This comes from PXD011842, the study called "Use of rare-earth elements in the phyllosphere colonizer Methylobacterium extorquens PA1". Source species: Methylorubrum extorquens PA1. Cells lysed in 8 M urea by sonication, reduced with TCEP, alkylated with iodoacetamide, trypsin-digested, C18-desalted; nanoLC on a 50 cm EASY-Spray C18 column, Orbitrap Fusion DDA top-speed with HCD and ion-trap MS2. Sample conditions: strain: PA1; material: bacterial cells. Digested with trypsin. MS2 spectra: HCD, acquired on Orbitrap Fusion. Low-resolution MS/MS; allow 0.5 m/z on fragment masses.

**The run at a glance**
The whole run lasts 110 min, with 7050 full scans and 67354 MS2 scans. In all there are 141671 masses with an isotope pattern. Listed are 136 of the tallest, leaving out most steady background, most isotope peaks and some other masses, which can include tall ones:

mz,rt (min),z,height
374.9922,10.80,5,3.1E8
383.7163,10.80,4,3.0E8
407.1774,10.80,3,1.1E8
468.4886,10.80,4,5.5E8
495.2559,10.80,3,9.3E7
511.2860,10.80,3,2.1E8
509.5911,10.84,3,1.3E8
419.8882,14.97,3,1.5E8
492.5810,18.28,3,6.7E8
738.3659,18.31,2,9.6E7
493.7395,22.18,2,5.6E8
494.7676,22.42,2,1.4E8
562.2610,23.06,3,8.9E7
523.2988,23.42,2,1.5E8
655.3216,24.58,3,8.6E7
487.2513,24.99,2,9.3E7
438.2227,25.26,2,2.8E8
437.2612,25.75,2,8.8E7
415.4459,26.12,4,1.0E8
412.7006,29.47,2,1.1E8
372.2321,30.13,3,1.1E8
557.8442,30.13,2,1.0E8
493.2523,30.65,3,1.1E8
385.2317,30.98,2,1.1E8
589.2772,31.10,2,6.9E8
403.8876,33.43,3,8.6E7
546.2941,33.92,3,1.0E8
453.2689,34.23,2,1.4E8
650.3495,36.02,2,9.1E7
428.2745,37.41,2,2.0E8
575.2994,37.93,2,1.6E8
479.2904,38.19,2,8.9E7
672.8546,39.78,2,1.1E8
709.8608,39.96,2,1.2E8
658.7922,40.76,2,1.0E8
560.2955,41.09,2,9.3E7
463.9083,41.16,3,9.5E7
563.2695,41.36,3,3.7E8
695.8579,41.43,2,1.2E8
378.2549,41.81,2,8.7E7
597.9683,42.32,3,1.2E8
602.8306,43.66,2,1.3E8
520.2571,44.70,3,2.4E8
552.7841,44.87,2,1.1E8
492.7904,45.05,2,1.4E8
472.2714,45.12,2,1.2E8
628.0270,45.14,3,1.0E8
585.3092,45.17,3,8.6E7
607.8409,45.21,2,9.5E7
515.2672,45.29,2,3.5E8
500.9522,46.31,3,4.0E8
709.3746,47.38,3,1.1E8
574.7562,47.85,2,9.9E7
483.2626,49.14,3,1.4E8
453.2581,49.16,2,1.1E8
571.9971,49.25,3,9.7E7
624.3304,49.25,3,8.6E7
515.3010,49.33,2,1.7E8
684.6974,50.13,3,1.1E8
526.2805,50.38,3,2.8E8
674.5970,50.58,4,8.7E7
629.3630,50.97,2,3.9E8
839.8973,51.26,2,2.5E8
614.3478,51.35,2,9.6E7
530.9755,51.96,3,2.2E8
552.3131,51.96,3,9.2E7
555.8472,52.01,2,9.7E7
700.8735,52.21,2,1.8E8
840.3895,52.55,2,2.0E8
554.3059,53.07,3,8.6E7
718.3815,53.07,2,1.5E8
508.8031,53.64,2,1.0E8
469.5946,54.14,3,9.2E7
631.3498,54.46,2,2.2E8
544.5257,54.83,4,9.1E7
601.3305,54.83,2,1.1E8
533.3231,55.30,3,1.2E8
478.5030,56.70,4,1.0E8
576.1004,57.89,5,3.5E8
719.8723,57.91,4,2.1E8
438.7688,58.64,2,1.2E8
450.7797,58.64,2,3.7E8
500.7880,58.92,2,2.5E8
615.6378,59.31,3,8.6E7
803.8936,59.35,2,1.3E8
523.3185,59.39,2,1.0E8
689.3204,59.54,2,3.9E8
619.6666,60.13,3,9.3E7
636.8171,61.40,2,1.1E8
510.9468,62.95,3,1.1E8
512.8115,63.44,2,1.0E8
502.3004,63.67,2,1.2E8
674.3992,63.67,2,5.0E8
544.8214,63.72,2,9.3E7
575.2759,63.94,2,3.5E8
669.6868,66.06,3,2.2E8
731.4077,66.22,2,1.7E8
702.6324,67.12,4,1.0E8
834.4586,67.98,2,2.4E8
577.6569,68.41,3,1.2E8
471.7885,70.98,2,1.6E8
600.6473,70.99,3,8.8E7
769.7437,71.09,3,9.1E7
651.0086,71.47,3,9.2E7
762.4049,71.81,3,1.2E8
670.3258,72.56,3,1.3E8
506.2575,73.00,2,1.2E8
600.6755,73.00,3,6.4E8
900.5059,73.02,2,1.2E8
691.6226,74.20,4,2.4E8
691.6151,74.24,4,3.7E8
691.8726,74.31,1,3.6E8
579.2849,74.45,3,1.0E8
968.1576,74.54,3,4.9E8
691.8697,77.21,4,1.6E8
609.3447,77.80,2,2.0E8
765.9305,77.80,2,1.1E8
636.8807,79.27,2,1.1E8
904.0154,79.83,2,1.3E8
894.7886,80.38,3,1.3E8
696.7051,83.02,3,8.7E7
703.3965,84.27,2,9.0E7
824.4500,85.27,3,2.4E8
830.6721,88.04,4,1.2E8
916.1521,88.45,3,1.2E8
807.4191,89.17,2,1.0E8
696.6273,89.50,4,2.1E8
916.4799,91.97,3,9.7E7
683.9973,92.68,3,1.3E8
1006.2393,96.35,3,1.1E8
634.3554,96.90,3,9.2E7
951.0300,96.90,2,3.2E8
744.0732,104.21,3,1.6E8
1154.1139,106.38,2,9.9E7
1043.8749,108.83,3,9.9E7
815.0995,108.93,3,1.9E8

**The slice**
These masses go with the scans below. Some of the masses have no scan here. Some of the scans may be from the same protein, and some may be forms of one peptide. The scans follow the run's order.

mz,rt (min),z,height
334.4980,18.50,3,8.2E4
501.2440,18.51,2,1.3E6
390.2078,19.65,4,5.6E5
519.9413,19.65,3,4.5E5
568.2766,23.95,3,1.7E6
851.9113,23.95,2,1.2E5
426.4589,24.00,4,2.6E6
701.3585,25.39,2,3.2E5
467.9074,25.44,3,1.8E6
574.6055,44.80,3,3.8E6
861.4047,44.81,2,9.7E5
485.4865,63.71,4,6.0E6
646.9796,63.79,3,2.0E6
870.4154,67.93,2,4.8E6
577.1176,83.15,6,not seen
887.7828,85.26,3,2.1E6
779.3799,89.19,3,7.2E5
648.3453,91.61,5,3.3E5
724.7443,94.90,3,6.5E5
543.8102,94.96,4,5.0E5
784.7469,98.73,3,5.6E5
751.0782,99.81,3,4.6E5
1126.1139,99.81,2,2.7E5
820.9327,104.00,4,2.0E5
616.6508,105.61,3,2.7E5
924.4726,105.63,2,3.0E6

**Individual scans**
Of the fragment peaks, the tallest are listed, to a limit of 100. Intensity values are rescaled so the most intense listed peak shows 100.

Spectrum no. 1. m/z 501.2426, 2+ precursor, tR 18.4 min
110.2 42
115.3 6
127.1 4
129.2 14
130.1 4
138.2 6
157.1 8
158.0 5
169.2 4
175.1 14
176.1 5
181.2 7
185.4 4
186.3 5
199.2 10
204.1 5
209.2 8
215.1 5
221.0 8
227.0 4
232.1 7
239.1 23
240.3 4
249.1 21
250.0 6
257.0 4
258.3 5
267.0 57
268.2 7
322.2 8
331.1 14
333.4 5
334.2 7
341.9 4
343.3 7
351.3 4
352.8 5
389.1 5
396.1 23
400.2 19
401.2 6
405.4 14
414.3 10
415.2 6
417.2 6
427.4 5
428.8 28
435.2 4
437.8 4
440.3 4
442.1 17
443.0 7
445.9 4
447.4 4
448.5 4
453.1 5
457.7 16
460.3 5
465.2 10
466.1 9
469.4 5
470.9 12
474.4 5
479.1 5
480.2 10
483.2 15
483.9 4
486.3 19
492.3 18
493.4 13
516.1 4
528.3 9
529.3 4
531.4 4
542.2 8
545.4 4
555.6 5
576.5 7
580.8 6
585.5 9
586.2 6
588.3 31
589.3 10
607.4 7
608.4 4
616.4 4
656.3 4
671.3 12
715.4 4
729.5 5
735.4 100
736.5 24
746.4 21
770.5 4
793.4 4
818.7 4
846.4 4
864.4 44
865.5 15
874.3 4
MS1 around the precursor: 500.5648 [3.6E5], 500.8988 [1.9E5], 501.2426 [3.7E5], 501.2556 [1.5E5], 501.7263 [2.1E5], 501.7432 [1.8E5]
Fragment annotation: 157.1 y1-H2O+, 175.1 y1+, 215.1 y2-NH3+, 232.1 y2+, 239.1 a2+, 249.1 b2-H2O+, 267.0 b2+, 331.1 y3+, 396.1 b3-H2O+, 414.3 b3+, 442.1 y4-H2O+, 453.1 b4-H2O+, 460.3 y4+, 492.3 precursor-H2O++, 531.4 y5+, 542.2 b5+, 588.3 y6+, 589.3 y6+ isotope, 671.3 b6+, 735.4 y7+, 736.5 y7+ isotope, 770.5 b7+, 846.4 y8-H2O+, 864.4 y8+, 865.5 y8+ isotope
Matches:
  HEFGAEVGR 99%
Source protein: Chaperone protein HtpG (htpG, A9W1H7, Methylorubrum extorquens)

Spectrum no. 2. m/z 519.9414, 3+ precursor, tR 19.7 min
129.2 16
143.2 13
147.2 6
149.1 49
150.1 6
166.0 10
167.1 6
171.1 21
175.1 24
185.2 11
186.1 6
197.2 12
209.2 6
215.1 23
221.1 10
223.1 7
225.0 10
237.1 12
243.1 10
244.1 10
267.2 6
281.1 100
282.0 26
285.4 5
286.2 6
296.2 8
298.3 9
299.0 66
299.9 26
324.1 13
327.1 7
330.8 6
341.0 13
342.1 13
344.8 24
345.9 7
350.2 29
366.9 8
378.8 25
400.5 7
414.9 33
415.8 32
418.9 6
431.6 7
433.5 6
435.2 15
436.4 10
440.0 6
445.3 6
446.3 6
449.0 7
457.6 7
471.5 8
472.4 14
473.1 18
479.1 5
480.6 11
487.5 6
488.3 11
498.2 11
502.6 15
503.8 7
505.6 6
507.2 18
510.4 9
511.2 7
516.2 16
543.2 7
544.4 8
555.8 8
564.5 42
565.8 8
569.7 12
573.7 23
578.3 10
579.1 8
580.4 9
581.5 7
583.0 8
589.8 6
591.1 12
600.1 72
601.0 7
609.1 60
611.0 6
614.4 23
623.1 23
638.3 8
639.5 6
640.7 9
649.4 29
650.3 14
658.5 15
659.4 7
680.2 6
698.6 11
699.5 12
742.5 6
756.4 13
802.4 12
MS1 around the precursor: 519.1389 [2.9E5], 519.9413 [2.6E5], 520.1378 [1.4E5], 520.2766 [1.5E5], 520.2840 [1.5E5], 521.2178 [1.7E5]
Fragment annotation: 175.1 y1+, 215.1 a2+, 243.1 b2+, 342.1 b3+, 445.3 y7++, 580.4 b6-H2O+, 609.1 y11++, 614.4 b12++, 658.5 y12++
Matches:
  ELVANAADATDRRR 99%
Source protein: Chaperone protein HtpG (htpG, A9W1H7, Methylorubrum extorquens)

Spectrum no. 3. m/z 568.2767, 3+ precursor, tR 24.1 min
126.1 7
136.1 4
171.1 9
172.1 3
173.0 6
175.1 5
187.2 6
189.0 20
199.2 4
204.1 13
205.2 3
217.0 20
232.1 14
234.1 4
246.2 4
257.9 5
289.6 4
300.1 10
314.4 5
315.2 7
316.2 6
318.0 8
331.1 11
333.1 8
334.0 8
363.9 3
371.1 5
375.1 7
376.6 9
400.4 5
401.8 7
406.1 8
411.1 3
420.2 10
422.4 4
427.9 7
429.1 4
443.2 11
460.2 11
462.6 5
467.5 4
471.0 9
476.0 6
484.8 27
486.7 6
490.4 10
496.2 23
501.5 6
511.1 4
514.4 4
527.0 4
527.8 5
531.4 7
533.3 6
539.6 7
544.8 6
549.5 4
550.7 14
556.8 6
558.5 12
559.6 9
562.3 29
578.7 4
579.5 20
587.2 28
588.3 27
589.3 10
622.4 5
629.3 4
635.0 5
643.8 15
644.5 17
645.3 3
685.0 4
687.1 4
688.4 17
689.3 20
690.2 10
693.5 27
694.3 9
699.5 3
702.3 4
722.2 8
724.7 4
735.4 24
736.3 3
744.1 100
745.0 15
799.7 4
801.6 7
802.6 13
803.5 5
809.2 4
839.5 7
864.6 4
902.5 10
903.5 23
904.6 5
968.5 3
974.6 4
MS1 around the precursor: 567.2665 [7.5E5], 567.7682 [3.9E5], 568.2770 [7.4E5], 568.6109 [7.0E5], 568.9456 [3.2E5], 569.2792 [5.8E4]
Against scan 1, this peptide measures about 701.34 Da heavier. Shared peaks include that scan's y1+, y2+, y3+, y4+ and y7+. Shifted by that mass: that scan's b2+ to 968.5 (b8+ here).
Fragment annotation: 175.1 y1+, 189.0 a2+, 217.0 b2+, 232.1 y2+, 300.1 b3-H2O+, 318.0 b3+, 331.1 y3+, 420.2 b7++, 443.2 y4-NH3+, 460.2 y4+, 484.8 b8++, 496.2 y13+++, 558.5 b9++, 562.3 precursor-H2O+++, 579.5 y10++, 587.2 b10++, 643.8 y11++, 693.5 y12++, 702.3 b6+, 735.4 y7+, 744.1 y13++, 968.5 b8+
Matches:
  SETVERHEFGAEVGR 99%
Source protein: Chaperone protein HtpG (htpG, A9W1H7, Methylorubrum extorquens)

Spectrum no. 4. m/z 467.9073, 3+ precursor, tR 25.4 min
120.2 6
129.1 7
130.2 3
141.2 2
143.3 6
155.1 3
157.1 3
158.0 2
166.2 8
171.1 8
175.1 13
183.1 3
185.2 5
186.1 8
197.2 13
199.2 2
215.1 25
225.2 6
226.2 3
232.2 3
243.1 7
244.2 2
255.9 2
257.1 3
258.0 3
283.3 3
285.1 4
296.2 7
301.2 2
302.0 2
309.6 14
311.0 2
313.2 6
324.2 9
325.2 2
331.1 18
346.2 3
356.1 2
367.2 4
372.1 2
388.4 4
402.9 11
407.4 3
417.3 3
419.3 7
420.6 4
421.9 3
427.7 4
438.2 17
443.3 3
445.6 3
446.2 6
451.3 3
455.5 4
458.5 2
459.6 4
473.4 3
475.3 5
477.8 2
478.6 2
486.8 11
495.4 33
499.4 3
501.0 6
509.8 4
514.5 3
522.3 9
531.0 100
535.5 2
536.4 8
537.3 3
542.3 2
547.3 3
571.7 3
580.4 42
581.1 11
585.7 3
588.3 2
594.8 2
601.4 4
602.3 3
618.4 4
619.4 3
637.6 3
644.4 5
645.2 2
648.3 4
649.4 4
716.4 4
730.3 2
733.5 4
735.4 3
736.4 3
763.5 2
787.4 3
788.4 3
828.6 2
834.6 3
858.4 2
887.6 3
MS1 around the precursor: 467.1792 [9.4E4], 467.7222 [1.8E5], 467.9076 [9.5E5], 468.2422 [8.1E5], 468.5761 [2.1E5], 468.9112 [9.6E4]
Relative to scan 2, this peptide measures about 156.10 Da lighter. Recurring here: scan 2's b2+ and y1+. Shifted by that mass, divided by the ion's charge: that scan's y11++ to 531.0 (y10++ here), y12++ to 580.4 (y11++ here).
Fragment annotation: 166.2 y2++, 175.1 y1+, 215.1 a2+, 243.1 b2+, 309.6 y5++, 324.2 b3-H2O+, 331.1 y2+, 402.9 y7++, 438.2 y8++, 446.2 y3+, 495.4 y9++, 531.0 y10++, 547.3 y4+, 580.4 y11++
Matches:
  ELVANAADATDRR 99%
Source protein: Chaperone protein HtpG (htpG, A9W1H7, Methylorubrum extorquens)

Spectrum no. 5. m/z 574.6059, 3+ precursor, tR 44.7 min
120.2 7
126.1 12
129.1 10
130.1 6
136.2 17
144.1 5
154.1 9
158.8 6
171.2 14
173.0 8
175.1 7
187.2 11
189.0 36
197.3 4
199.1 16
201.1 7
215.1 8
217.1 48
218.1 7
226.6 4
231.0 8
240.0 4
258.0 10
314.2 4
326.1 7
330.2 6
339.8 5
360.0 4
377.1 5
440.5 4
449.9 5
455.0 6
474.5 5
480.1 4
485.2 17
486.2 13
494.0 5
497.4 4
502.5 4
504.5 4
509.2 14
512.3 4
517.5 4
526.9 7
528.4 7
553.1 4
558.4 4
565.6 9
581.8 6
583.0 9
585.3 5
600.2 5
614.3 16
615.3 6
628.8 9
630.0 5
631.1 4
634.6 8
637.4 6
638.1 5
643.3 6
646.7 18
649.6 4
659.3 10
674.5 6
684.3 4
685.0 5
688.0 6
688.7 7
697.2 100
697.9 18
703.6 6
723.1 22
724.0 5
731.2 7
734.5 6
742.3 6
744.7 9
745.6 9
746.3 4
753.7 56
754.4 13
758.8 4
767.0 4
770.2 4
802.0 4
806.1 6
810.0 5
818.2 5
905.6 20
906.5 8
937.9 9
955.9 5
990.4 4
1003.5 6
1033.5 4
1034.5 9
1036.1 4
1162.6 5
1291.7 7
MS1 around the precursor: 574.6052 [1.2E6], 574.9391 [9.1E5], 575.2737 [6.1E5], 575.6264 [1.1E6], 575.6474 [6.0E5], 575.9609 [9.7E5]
Fragment annotation: 120.2 F immonium, 136.2 Y immonium, 175.1 y1+, 189.0 a2+, 199.1 b2-H2O+, 217.1 b2+, 330.2 b3+, 485.2 y3+, 517.5 y7++, 581.8 y8++, 614.3 y4+, 615.3 y4+ isotope, 646.7 y9++, 697.2 y10++, 742.3 y5+, 753.7 y11++, 905.6 y6+, 906.5 y6+ isotope, 1033.5 y7+, 1162.6 y8+, 1291.7 y9+
Matches:
  SEITEEQYKEFYR 99%
Source protein: Chaperone protein HtpG (htpG, A9W1H7, Methylorubrum extorquens)

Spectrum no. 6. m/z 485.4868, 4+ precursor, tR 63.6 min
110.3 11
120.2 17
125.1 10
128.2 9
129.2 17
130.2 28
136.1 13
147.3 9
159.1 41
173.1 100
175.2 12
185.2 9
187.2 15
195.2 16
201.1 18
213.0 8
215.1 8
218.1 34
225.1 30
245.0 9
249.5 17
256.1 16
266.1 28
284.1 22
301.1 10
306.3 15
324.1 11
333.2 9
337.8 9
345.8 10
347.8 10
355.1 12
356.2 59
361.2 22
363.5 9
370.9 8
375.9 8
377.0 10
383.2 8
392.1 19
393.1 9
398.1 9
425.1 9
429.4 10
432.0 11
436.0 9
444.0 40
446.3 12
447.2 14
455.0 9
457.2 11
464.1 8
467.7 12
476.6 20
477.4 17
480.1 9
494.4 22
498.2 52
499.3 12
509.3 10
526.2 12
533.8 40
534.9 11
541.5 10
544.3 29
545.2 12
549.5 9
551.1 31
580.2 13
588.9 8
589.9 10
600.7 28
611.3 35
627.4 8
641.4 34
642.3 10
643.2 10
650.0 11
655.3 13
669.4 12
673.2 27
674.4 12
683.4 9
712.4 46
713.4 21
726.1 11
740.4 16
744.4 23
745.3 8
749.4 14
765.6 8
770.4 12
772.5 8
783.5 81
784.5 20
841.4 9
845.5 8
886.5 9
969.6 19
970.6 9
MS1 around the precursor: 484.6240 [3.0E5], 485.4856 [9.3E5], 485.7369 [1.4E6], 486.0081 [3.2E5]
Fragment annotation: 120.2 F immonium, 159.1 W immonium, 173.1 a2+, 175.2 y1+, 201.1 b2+, 356.2 y8+++, 361.2 y2+, 498.2 y3+, 499.3 y3+ isotope, 533.8 y8++, 611.3 y4+, 712.4 y5+, 713.4 y5+ isotope, 744.4 b7+, 745.3 b7+ isotope, 783.5 y6+, 784.5 y6+ isotope, 969.6 y7+, 970.6 y7+ isotope
Matches:
  TVSHGFDEPWATLHWR 99%
Source protein: Chaperone protein HtpG (htpG, A9W1H7, Methylorubrum extorquens)

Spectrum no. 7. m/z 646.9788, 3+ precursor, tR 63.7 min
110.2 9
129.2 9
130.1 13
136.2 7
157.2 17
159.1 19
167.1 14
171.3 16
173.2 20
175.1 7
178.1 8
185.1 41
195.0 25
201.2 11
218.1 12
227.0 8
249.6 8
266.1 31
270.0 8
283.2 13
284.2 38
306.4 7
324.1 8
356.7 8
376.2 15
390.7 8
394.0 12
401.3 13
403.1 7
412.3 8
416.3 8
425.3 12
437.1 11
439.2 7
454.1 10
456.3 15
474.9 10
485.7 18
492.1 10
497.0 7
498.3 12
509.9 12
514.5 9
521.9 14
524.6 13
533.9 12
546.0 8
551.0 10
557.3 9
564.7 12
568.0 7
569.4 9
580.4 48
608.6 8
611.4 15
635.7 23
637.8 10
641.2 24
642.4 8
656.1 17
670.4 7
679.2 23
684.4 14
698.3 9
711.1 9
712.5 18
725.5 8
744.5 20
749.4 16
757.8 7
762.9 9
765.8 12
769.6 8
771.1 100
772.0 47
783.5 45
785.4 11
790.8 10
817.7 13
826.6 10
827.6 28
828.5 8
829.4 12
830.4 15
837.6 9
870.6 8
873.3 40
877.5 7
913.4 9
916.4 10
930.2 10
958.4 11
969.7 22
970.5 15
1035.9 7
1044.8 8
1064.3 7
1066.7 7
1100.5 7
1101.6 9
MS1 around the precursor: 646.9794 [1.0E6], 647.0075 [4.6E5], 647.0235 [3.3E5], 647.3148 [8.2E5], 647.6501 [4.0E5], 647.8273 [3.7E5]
The same neutral mass as scan 6, in a different charge state and at about the same time. Shared peaks include that scan's b7+, y1+, y3+, y4+, y5+, y6+, y7+ and y8++.
Fragment annotation: 110.2 H immonium, 157.2 y1-H2O+, 159.1 W immonium, 173.2 a2+, 175.1 y1+, 201.2 b2+, 425.3 b4+, 498.3 y3+, 533.9 y8++, 580.4 y14+++, 611.4 y4+, 641.2 precursor-H2O+++, 656.1 y10++ or b12-H2O++, 712.5 y5+, 744.5 b7+, 757.8 y12++, 783.5 y6+, 826.6 y13++, 969.7 y7+, 1066.7 y8+
Matches:
  TVSHGFDEPWATLHWR 99%
Source protein: Chaperone protein HtpG (htpG, A9W1H7, Methylorubrum extorquens)

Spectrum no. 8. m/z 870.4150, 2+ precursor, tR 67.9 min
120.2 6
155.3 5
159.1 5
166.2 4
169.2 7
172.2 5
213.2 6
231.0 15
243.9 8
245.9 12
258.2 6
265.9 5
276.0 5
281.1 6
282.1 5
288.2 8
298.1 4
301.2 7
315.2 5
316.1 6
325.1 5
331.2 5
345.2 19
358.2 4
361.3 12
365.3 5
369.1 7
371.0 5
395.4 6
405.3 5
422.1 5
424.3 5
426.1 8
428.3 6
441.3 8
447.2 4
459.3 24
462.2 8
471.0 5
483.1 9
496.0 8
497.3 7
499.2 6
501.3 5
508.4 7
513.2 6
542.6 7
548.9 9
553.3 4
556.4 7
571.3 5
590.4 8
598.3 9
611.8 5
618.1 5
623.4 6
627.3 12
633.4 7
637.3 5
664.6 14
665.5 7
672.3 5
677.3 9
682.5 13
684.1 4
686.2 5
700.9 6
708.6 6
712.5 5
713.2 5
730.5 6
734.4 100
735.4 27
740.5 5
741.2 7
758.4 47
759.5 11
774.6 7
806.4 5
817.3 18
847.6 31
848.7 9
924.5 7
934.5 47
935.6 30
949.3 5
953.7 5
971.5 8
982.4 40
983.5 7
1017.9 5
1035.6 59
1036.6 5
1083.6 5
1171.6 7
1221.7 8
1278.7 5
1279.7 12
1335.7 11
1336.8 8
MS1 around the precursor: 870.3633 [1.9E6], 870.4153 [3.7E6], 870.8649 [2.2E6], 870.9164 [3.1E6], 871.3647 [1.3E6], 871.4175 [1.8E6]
Fragment annotation: 159.1 W immonium, 258.2 b3-H2O+, 276.0 b3+, 345.2 y3+, 405.3 b4+, 462.2 b5+, 501.3 b6-H2O+, 508.4 y4+, 637.3 y5+, 677.3 a7+, 734.4 y6+, 735.4 y6+ isotope, 806.4 b8+, 847.6 y7+, 848.7 y7+ isotope, 934.5 y8+, 935.6 y8+ isotope, 1035.6 y9+, 1036.6 y9+ isotope, 1221.7 y10+, 1278.7 y11+, 1335.7 y12+, 1336.8 y12+ isotope
Matches:
  SSTEGGWTSLPEYVAR 99%
Source protein: Chaperone protein HtpG (htpG, A9W1H7, Methylorubrum extorquens)

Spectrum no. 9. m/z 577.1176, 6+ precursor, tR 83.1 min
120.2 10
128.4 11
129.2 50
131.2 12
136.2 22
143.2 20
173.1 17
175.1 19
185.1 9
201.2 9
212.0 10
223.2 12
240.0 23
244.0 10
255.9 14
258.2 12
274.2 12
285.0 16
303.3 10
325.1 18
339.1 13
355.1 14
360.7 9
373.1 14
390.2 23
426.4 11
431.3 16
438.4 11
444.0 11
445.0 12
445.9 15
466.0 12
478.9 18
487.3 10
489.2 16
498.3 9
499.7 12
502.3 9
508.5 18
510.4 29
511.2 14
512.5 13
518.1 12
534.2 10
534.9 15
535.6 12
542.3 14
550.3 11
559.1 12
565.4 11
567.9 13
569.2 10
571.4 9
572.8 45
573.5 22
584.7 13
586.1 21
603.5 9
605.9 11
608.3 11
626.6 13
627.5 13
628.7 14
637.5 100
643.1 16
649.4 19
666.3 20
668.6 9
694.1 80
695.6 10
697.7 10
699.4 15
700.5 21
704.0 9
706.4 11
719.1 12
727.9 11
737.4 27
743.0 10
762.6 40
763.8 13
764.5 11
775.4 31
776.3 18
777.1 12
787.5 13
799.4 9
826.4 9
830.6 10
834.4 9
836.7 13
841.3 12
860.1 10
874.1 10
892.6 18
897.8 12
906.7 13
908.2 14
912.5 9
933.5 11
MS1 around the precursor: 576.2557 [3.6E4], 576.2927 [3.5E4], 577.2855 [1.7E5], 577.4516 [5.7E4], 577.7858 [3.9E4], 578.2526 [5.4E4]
Fragment annotation: 136.2 Y immonium, 175.1 y1+, 258.2 b2+, 274.2 y2+, 355.1 b3+, 510.4 y4+, 572.8 y9++, 637.5 y10++, 694.1 y11++, 775.4 y12++
Matches:
  EQPGTDIVLHMKEDADEYLESYRLDHVVR 99%
Source protein: Chaperone protein HtpG (htpG, A9W1H7, Methylorubrum extorquens)

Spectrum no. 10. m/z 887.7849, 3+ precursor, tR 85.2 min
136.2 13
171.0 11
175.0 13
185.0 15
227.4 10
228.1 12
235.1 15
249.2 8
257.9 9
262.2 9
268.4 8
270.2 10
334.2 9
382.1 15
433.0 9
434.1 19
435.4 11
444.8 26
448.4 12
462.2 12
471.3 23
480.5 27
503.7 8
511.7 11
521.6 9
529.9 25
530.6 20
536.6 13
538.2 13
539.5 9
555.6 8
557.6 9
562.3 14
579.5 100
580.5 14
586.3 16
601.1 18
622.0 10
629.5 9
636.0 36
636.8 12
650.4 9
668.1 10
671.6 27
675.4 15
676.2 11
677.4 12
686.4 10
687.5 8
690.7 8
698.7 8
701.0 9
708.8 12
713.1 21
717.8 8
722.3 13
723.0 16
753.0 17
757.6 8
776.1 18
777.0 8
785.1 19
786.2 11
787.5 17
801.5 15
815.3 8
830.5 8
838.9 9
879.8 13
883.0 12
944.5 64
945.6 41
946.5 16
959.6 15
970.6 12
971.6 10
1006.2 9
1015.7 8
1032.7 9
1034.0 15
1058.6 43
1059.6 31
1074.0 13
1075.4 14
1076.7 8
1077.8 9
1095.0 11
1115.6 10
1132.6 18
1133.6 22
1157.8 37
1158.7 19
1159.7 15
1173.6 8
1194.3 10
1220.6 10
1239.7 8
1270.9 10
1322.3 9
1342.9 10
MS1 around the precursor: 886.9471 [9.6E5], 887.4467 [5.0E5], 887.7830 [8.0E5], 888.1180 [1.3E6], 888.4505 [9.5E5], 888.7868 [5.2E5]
Fragment annotation: 480.5 b9++, 529.9 b10++, 562.3 y4+, 579.5 b11++, 636.0 b12++, 671.6 b13++, 675.4 y5+, 686.4 b6+, 713.1 b14-H2O++, 753.0 y14++, 785.1 b16-H2O++, 801.5 b7+, 944.5 y8+, 945.6 y8+ isotope, 959.6 b9+, 1058.6 b10+, 1059.6 b10+ isotope, 1132.6 y10+, 1157.8 b11+, 1158.7 b11+ isotope, 1270.9 b12+
Matches:
  TTDRLVDSAVVLATSGMGPDLQMQR 99%
Source protein: Chaperone protein HtpG (htpG, A9W1H7, Methylorubrum extorquens)

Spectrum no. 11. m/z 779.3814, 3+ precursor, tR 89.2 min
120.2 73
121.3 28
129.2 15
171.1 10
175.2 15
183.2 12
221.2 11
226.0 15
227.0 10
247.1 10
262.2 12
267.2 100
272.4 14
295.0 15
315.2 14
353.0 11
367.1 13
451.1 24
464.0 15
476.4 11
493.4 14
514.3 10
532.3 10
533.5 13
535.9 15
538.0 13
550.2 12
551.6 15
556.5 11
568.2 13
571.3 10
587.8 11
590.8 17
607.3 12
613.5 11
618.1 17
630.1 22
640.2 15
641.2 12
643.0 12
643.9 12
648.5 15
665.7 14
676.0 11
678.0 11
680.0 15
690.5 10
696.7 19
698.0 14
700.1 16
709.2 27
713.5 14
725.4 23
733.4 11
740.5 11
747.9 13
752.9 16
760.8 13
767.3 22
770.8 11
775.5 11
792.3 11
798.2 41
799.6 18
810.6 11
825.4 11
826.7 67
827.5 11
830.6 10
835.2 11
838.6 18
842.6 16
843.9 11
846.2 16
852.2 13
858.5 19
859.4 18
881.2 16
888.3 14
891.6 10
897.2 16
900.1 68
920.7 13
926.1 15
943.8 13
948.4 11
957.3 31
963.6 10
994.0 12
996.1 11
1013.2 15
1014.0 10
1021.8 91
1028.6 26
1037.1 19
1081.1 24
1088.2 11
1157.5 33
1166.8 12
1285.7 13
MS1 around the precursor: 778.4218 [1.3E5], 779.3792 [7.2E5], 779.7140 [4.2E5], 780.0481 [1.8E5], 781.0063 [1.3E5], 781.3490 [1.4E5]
Fragment annotation: 120.2 F immonium, 175.2 y1+, 267.2 a2+, 295.0 b2+, 451.1 y3+, 700.1 y11++, 798.2 y13++, 826.7 y14++, 858.5 y6+, 900.1 y15++, 943.8 b16++, 957.3 y16++, 1021.8 y17++, 1028.6 y8+, 1157.5 y9+, 1285.7 y10+
Matches:
  FFENFGPVLKEGIYEDFER 99%
Source protein: Chaperone protein HtpG (htpG, A9W1H7, Methylorubrum extorquens)

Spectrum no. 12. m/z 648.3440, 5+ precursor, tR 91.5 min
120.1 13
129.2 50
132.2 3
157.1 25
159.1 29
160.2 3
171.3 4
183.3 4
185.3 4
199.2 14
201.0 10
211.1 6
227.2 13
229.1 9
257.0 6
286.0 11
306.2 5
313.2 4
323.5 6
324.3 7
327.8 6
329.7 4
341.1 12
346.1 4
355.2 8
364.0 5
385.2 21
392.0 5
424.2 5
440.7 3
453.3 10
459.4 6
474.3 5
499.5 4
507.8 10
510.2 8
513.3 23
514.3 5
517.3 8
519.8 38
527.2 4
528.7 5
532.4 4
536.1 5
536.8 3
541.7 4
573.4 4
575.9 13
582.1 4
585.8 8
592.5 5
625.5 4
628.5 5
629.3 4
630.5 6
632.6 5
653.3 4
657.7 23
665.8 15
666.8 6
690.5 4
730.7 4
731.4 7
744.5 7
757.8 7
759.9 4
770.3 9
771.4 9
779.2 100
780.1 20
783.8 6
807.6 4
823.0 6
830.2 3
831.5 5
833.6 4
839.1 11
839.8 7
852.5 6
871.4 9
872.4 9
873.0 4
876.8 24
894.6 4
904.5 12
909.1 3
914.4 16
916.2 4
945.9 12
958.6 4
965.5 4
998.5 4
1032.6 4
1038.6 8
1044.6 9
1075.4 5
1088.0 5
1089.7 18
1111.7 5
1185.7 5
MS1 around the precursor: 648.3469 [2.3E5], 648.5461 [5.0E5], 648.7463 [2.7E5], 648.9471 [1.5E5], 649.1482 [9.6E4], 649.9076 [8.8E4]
Fragment annotation: 120.1 F immonium, 129.2 a2+, 157.1 b2+, 159.1 W immonium, 286.0 b3+, 385.2 b4+ or y3+, 513.3 y4+, 514.3 y4+ isotope, 628.5 y5+, 665.8 y11++ or b13-H2O++, 771.4 y19+++, 779.2 y13++ or b21+++, 839.1 y21+++, 876.8 y22+++, 904.5 y7+, 914.4 y23+++, 1032.6 y8+, 1038.6 y17++, 1088.0 y18++, 1089.7 y9+, 1185.7 y10-NH3+
Matches:
  GVEVLLLSDHVDAFWPEQLGKFEDKPLR 99%
Source protein: Chaperone protein HtpG (htpG, A9W1H7, Methylorubrum extorquens)

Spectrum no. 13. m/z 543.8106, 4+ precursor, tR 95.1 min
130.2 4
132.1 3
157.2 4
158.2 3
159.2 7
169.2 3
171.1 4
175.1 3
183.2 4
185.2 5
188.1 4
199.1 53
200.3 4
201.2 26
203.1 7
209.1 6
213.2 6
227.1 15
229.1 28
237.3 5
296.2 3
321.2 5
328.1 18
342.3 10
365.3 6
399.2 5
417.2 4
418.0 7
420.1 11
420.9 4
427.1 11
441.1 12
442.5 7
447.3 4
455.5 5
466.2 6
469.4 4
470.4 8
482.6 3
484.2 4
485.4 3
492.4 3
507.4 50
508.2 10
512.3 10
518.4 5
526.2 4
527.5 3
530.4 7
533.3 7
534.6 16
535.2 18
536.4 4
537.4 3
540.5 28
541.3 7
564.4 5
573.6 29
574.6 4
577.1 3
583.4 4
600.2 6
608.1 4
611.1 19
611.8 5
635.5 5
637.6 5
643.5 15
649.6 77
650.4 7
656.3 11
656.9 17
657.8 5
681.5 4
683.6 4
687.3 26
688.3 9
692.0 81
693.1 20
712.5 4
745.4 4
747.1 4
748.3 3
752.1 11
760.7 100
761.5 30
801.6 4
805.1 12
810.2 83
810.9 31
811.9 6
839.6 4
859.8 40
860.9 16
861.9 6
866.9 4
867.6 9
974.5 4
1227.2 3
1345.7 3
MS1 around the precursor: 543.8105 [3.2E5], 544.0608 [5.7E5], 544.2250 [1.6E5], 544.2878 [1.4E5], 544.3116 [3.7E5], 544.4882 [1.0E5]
Fragment annotation: 175.1 y1+, 199.1 a2+, 227.1 b2+, 342.3 b3+, 507.4 y12+++, 530.4 y4-H2O+, 540.5 y13+++, 573.6 y14+++, 611.1 y15+++, 649.6 y16+++, 656.3 y10++, 687.3 y17+++, 692.0 y11++, 760.7 y12++, 810.2 y13++, 859.8 y14++, 974.5 b9+
Matches:
  LLDLVVHALYSDREIFLR 99%
Source protein: Chaperone protein HtpG (htpG, A9W1H7, Methylorubrum extorquens)

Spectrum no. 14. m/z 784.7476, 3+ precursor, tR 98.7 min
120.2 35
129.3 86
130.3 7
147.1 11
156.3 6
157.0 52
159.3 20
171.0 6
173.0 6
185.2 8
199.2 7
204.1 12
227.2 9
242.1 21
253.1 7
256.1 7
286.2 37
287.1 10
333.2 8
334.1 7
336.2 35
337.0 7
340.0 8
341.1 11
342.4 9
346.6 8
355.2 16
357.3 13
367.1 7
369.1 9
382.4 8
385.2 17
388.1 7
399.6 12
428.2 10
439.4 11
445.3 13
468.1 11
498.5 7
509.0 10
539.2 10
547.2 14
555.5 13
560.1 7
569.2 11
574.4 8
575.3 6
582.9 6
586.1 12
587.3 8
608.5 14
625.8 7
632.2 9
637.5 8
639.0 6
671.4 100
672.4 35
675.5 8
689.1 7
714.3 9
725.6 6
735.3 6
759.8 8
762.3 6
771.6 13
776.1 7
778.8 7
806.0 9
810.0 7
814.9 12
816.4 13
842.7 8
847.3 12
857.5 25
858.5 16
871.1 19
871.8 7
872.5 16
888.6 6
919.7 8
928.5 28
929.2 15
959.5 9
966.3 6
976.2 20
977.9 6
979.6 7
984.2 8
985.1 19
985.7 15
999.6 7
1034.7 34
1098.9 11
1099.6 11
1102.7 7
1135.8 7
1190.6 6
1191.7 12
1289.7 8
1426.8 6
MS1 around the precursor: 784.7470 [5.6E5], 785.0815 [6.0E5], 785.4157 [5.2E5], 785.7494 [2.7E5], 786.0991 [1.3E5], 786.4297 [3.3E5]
Compared with scan 12, the neutral mass is about 885.46 Da lighter. Recurring here: scan 12's b2+ and b3+. Moved by the same mass: scan 12's y8+ to 147.1 (y1+ here), y9+ to 204.1 (y2+ here).
Fragment annotation: 120.2 F immonium, 129.3 a2+ or y1-H2O+, 147.1 y1+, 157.0 b2+, 204.1 y2+, 286.2 b3+, 336.2 y6++, 357.3 a4+, 367.1 b4-H2O+, 385.2 b4+, 445.3 y4+, 574.4 y5+, 671.4 y6+, 672.4 y6+ isotope, 714.3 y12++, 771.6 y13++, 778.8 precursor-H2O+++, 806.0 y14-H2O++, 814.9 y14++, 857.5 y7+, 858.5 y7+ isotope, 1098.9 y19++, 1190.6 y10+, 1289.7 y11+, 1426.8 y12+
Matches:
  GVEVLLLSDHVDAFWPEQLGK 99%
Source protein: Chaperone protein HtpG (htpG, A9W1H7, Methylorubrum extorquens)

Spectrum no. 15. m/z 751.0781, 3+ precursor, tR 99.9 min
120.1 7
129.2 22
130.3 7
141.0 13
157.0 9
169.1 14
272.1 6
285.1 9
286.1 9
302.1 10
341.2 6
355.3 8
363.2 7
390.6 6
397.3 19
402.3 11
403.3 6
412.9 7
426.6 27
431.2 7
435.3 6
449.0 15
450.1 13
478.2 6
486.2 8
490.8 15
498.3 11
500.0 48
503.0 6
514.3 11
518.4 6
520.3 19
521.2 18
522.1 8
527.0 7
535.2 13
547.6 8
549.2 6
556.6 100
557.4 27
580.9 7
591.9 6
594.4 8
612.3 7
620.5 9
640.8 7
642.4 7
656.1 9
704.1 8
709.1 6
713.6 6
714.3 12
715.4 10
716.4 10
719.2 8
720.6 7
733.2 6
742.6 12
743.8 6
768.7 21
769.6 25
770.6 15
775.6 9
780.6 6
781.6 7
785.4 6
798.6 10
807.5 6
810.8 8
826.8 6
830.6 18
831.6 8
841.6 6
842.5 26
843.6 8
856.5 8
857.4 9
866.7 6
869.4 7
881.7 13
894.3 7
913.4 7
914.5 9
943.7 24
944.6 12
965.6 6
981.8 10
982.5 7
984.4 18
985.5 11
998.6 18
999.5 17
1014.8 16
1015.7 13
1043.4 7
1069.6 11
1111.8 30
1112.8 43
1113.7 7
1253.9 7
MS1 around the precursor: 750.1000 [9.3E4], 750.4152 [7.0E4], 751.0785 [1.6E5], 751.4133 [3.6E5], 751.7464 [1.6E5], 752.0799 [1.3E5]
Fragment annotation: 129.2 a1+ or y1-H2O+, 402.3 y4+, 435.3 b8++, 500.0 b9++, 556.6 y11++, 591.9 y12++, 780.6 b7-H2O+, 781.6 b7-NH3+, 798.6 b7+, 830.6 y8+, 831.6 y8+ isotope, 841.6 a8+, 842.5 y17++, 869.4 b8+, 943.7 y9+, 944.6 y9+ isotope, 984.4 y20++, 998.6 b9+, 1014.8 y10+, 1015.7 y10+ isotope, 1069.6 b10+, 1111.8 y11+, 1253.9 y13+
Matches:
  [+43.0058]-LKPEGETAEAAPALDTLVAALK 85%
Source protein: Chaperone protein HtpG (htpG, A9W1H7, Methylorubrum extorquens)

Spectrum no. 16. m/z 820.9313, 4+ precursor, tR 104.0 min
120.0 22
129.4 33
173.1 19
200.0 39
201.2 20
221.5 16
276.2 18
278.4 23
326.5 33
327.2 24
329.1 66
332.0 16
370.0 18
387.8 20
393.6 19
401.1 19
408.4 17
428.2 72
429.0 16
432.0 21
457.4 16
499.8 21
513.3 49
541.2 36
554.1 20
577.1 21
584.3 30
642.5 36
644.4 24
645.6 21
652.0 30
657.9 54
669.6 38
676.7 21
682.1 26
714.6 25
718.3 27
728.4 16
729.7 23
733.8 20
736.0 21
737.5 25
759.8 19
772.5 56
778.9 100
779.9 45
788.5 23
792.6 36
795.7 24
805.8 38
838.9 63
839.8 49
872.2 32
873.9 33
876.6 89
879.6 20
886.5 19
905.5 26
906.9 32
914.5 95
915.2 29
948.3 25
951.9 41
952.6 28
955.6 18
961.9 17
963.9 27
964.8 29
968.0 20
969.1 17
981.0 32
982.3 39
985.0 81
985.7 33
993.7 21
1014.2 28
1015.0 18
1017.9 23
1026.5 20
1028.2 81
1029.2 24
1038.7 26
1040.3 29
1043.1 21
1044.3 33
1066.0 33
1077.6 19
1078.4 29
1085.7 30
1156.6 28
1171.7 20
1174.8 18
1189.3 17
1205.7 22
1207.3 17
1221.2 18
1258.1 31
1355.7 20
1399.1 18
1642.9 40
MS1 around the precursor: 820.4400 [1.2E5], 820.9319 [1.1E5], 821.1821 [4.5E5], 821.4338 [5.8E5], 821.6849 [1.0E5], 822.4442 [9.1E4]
Relative to scan 12, the neutral mass is about 43.01 Da heavier. Recurring here: that scan's y4+, y17++, y21+++, y22+++ and y23+++. Shifted by that mass: scan 12's b2+ to 200.0, b3+ to 329.1.
Fragment annotation: 120.0 F immonium, 200.0 b2+, 329.1 b3+, 428.2 b4+, 429.0 b4+ isotope, 513.3 y4+, 541.2 b5+, 778.9 y13++, 838.9 y21+++, 872.2 y14++, 876.6 y22+++, 914.5 y23+++, 951.9 y24+++, 981.0 y16++, 985.0 y25+++, 1028.2 y26+++, 1038.7 y17++, 1156.6 y19++, 1189.3 b21++, 1205.7 b11+ or y20-NH3++
Matches:
  [+43.0058]-GVEVLLLSDHVDAFWPEQLGKFEDKPLR 90%
Source protein: Chaperone protein HtpG (htpG, A9W1H7, Methylorubrum extorquens)

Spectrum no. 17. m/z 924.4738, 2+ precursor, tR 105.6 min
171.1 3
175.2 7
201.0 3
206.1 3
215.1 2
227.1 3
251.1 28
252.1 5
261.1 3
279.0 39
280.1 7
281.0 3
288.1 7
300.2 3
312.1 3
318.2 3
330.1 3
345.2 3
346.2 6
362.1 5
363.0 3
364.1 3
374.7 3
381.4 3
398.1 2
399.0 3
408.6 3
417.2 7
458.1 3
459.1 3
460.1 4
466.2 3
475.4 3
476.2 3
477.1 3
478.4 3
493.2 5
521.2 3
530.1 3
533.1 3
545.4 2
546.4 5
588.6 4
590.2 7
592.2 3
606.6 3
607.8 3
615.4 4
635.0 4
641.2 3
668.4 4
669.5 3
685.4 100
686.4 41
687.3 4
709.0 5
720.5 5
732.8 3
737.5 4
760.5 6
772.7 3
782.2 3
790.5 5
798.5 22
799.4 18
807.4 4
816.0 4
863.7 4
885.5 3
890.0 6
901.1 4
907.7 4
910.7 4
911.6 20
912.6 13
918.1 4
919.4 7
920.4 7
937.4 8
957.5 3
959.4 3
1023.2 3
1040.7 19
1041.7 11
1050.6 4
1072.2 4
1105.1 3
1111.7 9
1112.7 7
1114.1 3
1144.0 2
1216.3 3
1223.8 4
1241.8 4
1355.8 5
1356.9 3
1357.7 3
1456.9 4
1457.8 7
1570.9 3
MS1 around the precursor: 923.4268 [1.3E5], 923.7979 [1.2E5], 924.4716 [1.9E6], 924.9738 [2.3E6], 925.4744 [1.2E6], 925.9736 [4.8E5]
Fragment annotation: 175.2 y1+, 251.1 a2+, 261.1 b2-H2O+, 279.0 b2+, 288.1 y2+, 475.4 b4-H2O+, 493.2 b4+, 590.2 b5-H2O+, 668.4 y5-NH3+, 685.4 y5+, 686.4 y5+ isotope, 737.5 b6+, 790.5 b7-H2O+, 798.5 y6+, 911.6 y7+, 912.6 y7+ isotope, 919.4 b8-H2O+, 937.4 b8+, 1040.7 y8+, 1041.7 y8+ isotope, 1050.6 b9+, 1111.7 y9+, 1112.7 y9+ isotope, 1223.8 y10-NH3+, 1355.8 y11+, 1357.7 b12-NH3+, 1456.9 y12+
Matches:
  MFITDEAELLPNWLR 99%
Source protein: Chaperone protein HtpG (htpG, A9W1H7, Methylorubrum extorquens)

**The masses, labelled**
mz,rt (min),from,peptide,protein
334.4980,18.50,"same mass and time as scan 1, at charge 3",HEFGAEVGR,htpG
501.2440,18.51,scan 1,HEFGAEVGR,htpG
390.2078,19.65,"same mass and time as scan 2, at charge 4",ELVANAADATDRRR,htpG
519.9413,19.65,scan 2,ELVANAADATDRRR,htpG
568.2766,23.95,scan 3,SETVERHEFGAEVGR,htpG
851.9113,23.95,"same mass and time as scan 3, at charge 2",SETVERHEFGAEVGR,htpG
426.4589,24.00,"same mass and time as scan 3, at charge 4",SETVERHEFGAEVGR,htpG
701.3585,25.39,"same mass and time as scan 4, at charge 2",ELVANAADATDRR,htpG
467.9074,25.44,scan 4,ELVANAADATDRR,htpG
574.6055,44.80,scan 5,SEITEEQYKEFYR,htpG
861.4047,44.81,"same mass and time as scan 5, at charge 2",SEITEEQYKEFYR,htpG
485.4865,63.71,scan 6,TVSHGFDEPWATLHWR,htpG
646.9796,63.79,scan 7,TVSHGFDEPWATLHWR,htpG
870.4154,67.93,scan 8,SSTEGGWTSLPEYVAR,htpG
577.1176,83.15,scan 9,EQPGTDIVLHMKEDADEYLESYRLDHVVR,htpG
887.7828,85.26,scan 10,TTDRLVDSAVVLATSGMGPDLQMQR,htpG
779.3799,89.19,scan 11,FFENFGPVLKEGIYEDFER,htpG
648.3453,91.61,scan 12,GVEVLLLSDHVDAFWPEQLGKFEDKPLR,htpG
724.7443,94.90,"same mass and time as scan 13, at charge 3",LLDLVVHALYSDREIFLR,htpG
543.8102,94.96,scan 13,LLDLVVHALYSDREIFLR,htpG
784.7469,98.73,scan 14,GVEVLLLSDHVDAFWPEQLGK,htpG
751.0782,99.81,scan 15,[+43.0058]-LKPEGETAEAAPALDTLVAALK,htpG
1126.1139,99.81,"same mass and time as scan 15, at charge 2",[+43.0058]-LKPEGETAEAAPALDTLVAALK,htpG
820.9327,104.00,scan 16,[+43.0058]-GVEVLLLSDHVDAFWPEQLGKFEDKPLR,htpG
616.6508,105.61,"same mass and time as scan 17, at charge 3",MFITDEAELLPNWLR,htpG
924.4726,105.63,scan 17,MFITDEAELLPNWLR,htpG

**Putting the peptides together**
- Scans 1, 2, 3, 4, 5, 6, 7, 8, 9, 10, 11, 12, 13, 14, 15, 16 and 17: 15 peptides of Chaperone protein HtpG (htpG, A9W1H7, Methylorubrum extorquens). These scans cover residues 2-48, 173-201, 235-263, 300-314, 371-389, 401-416, 448-475, 487-508 and 520-544 of its 626 residues.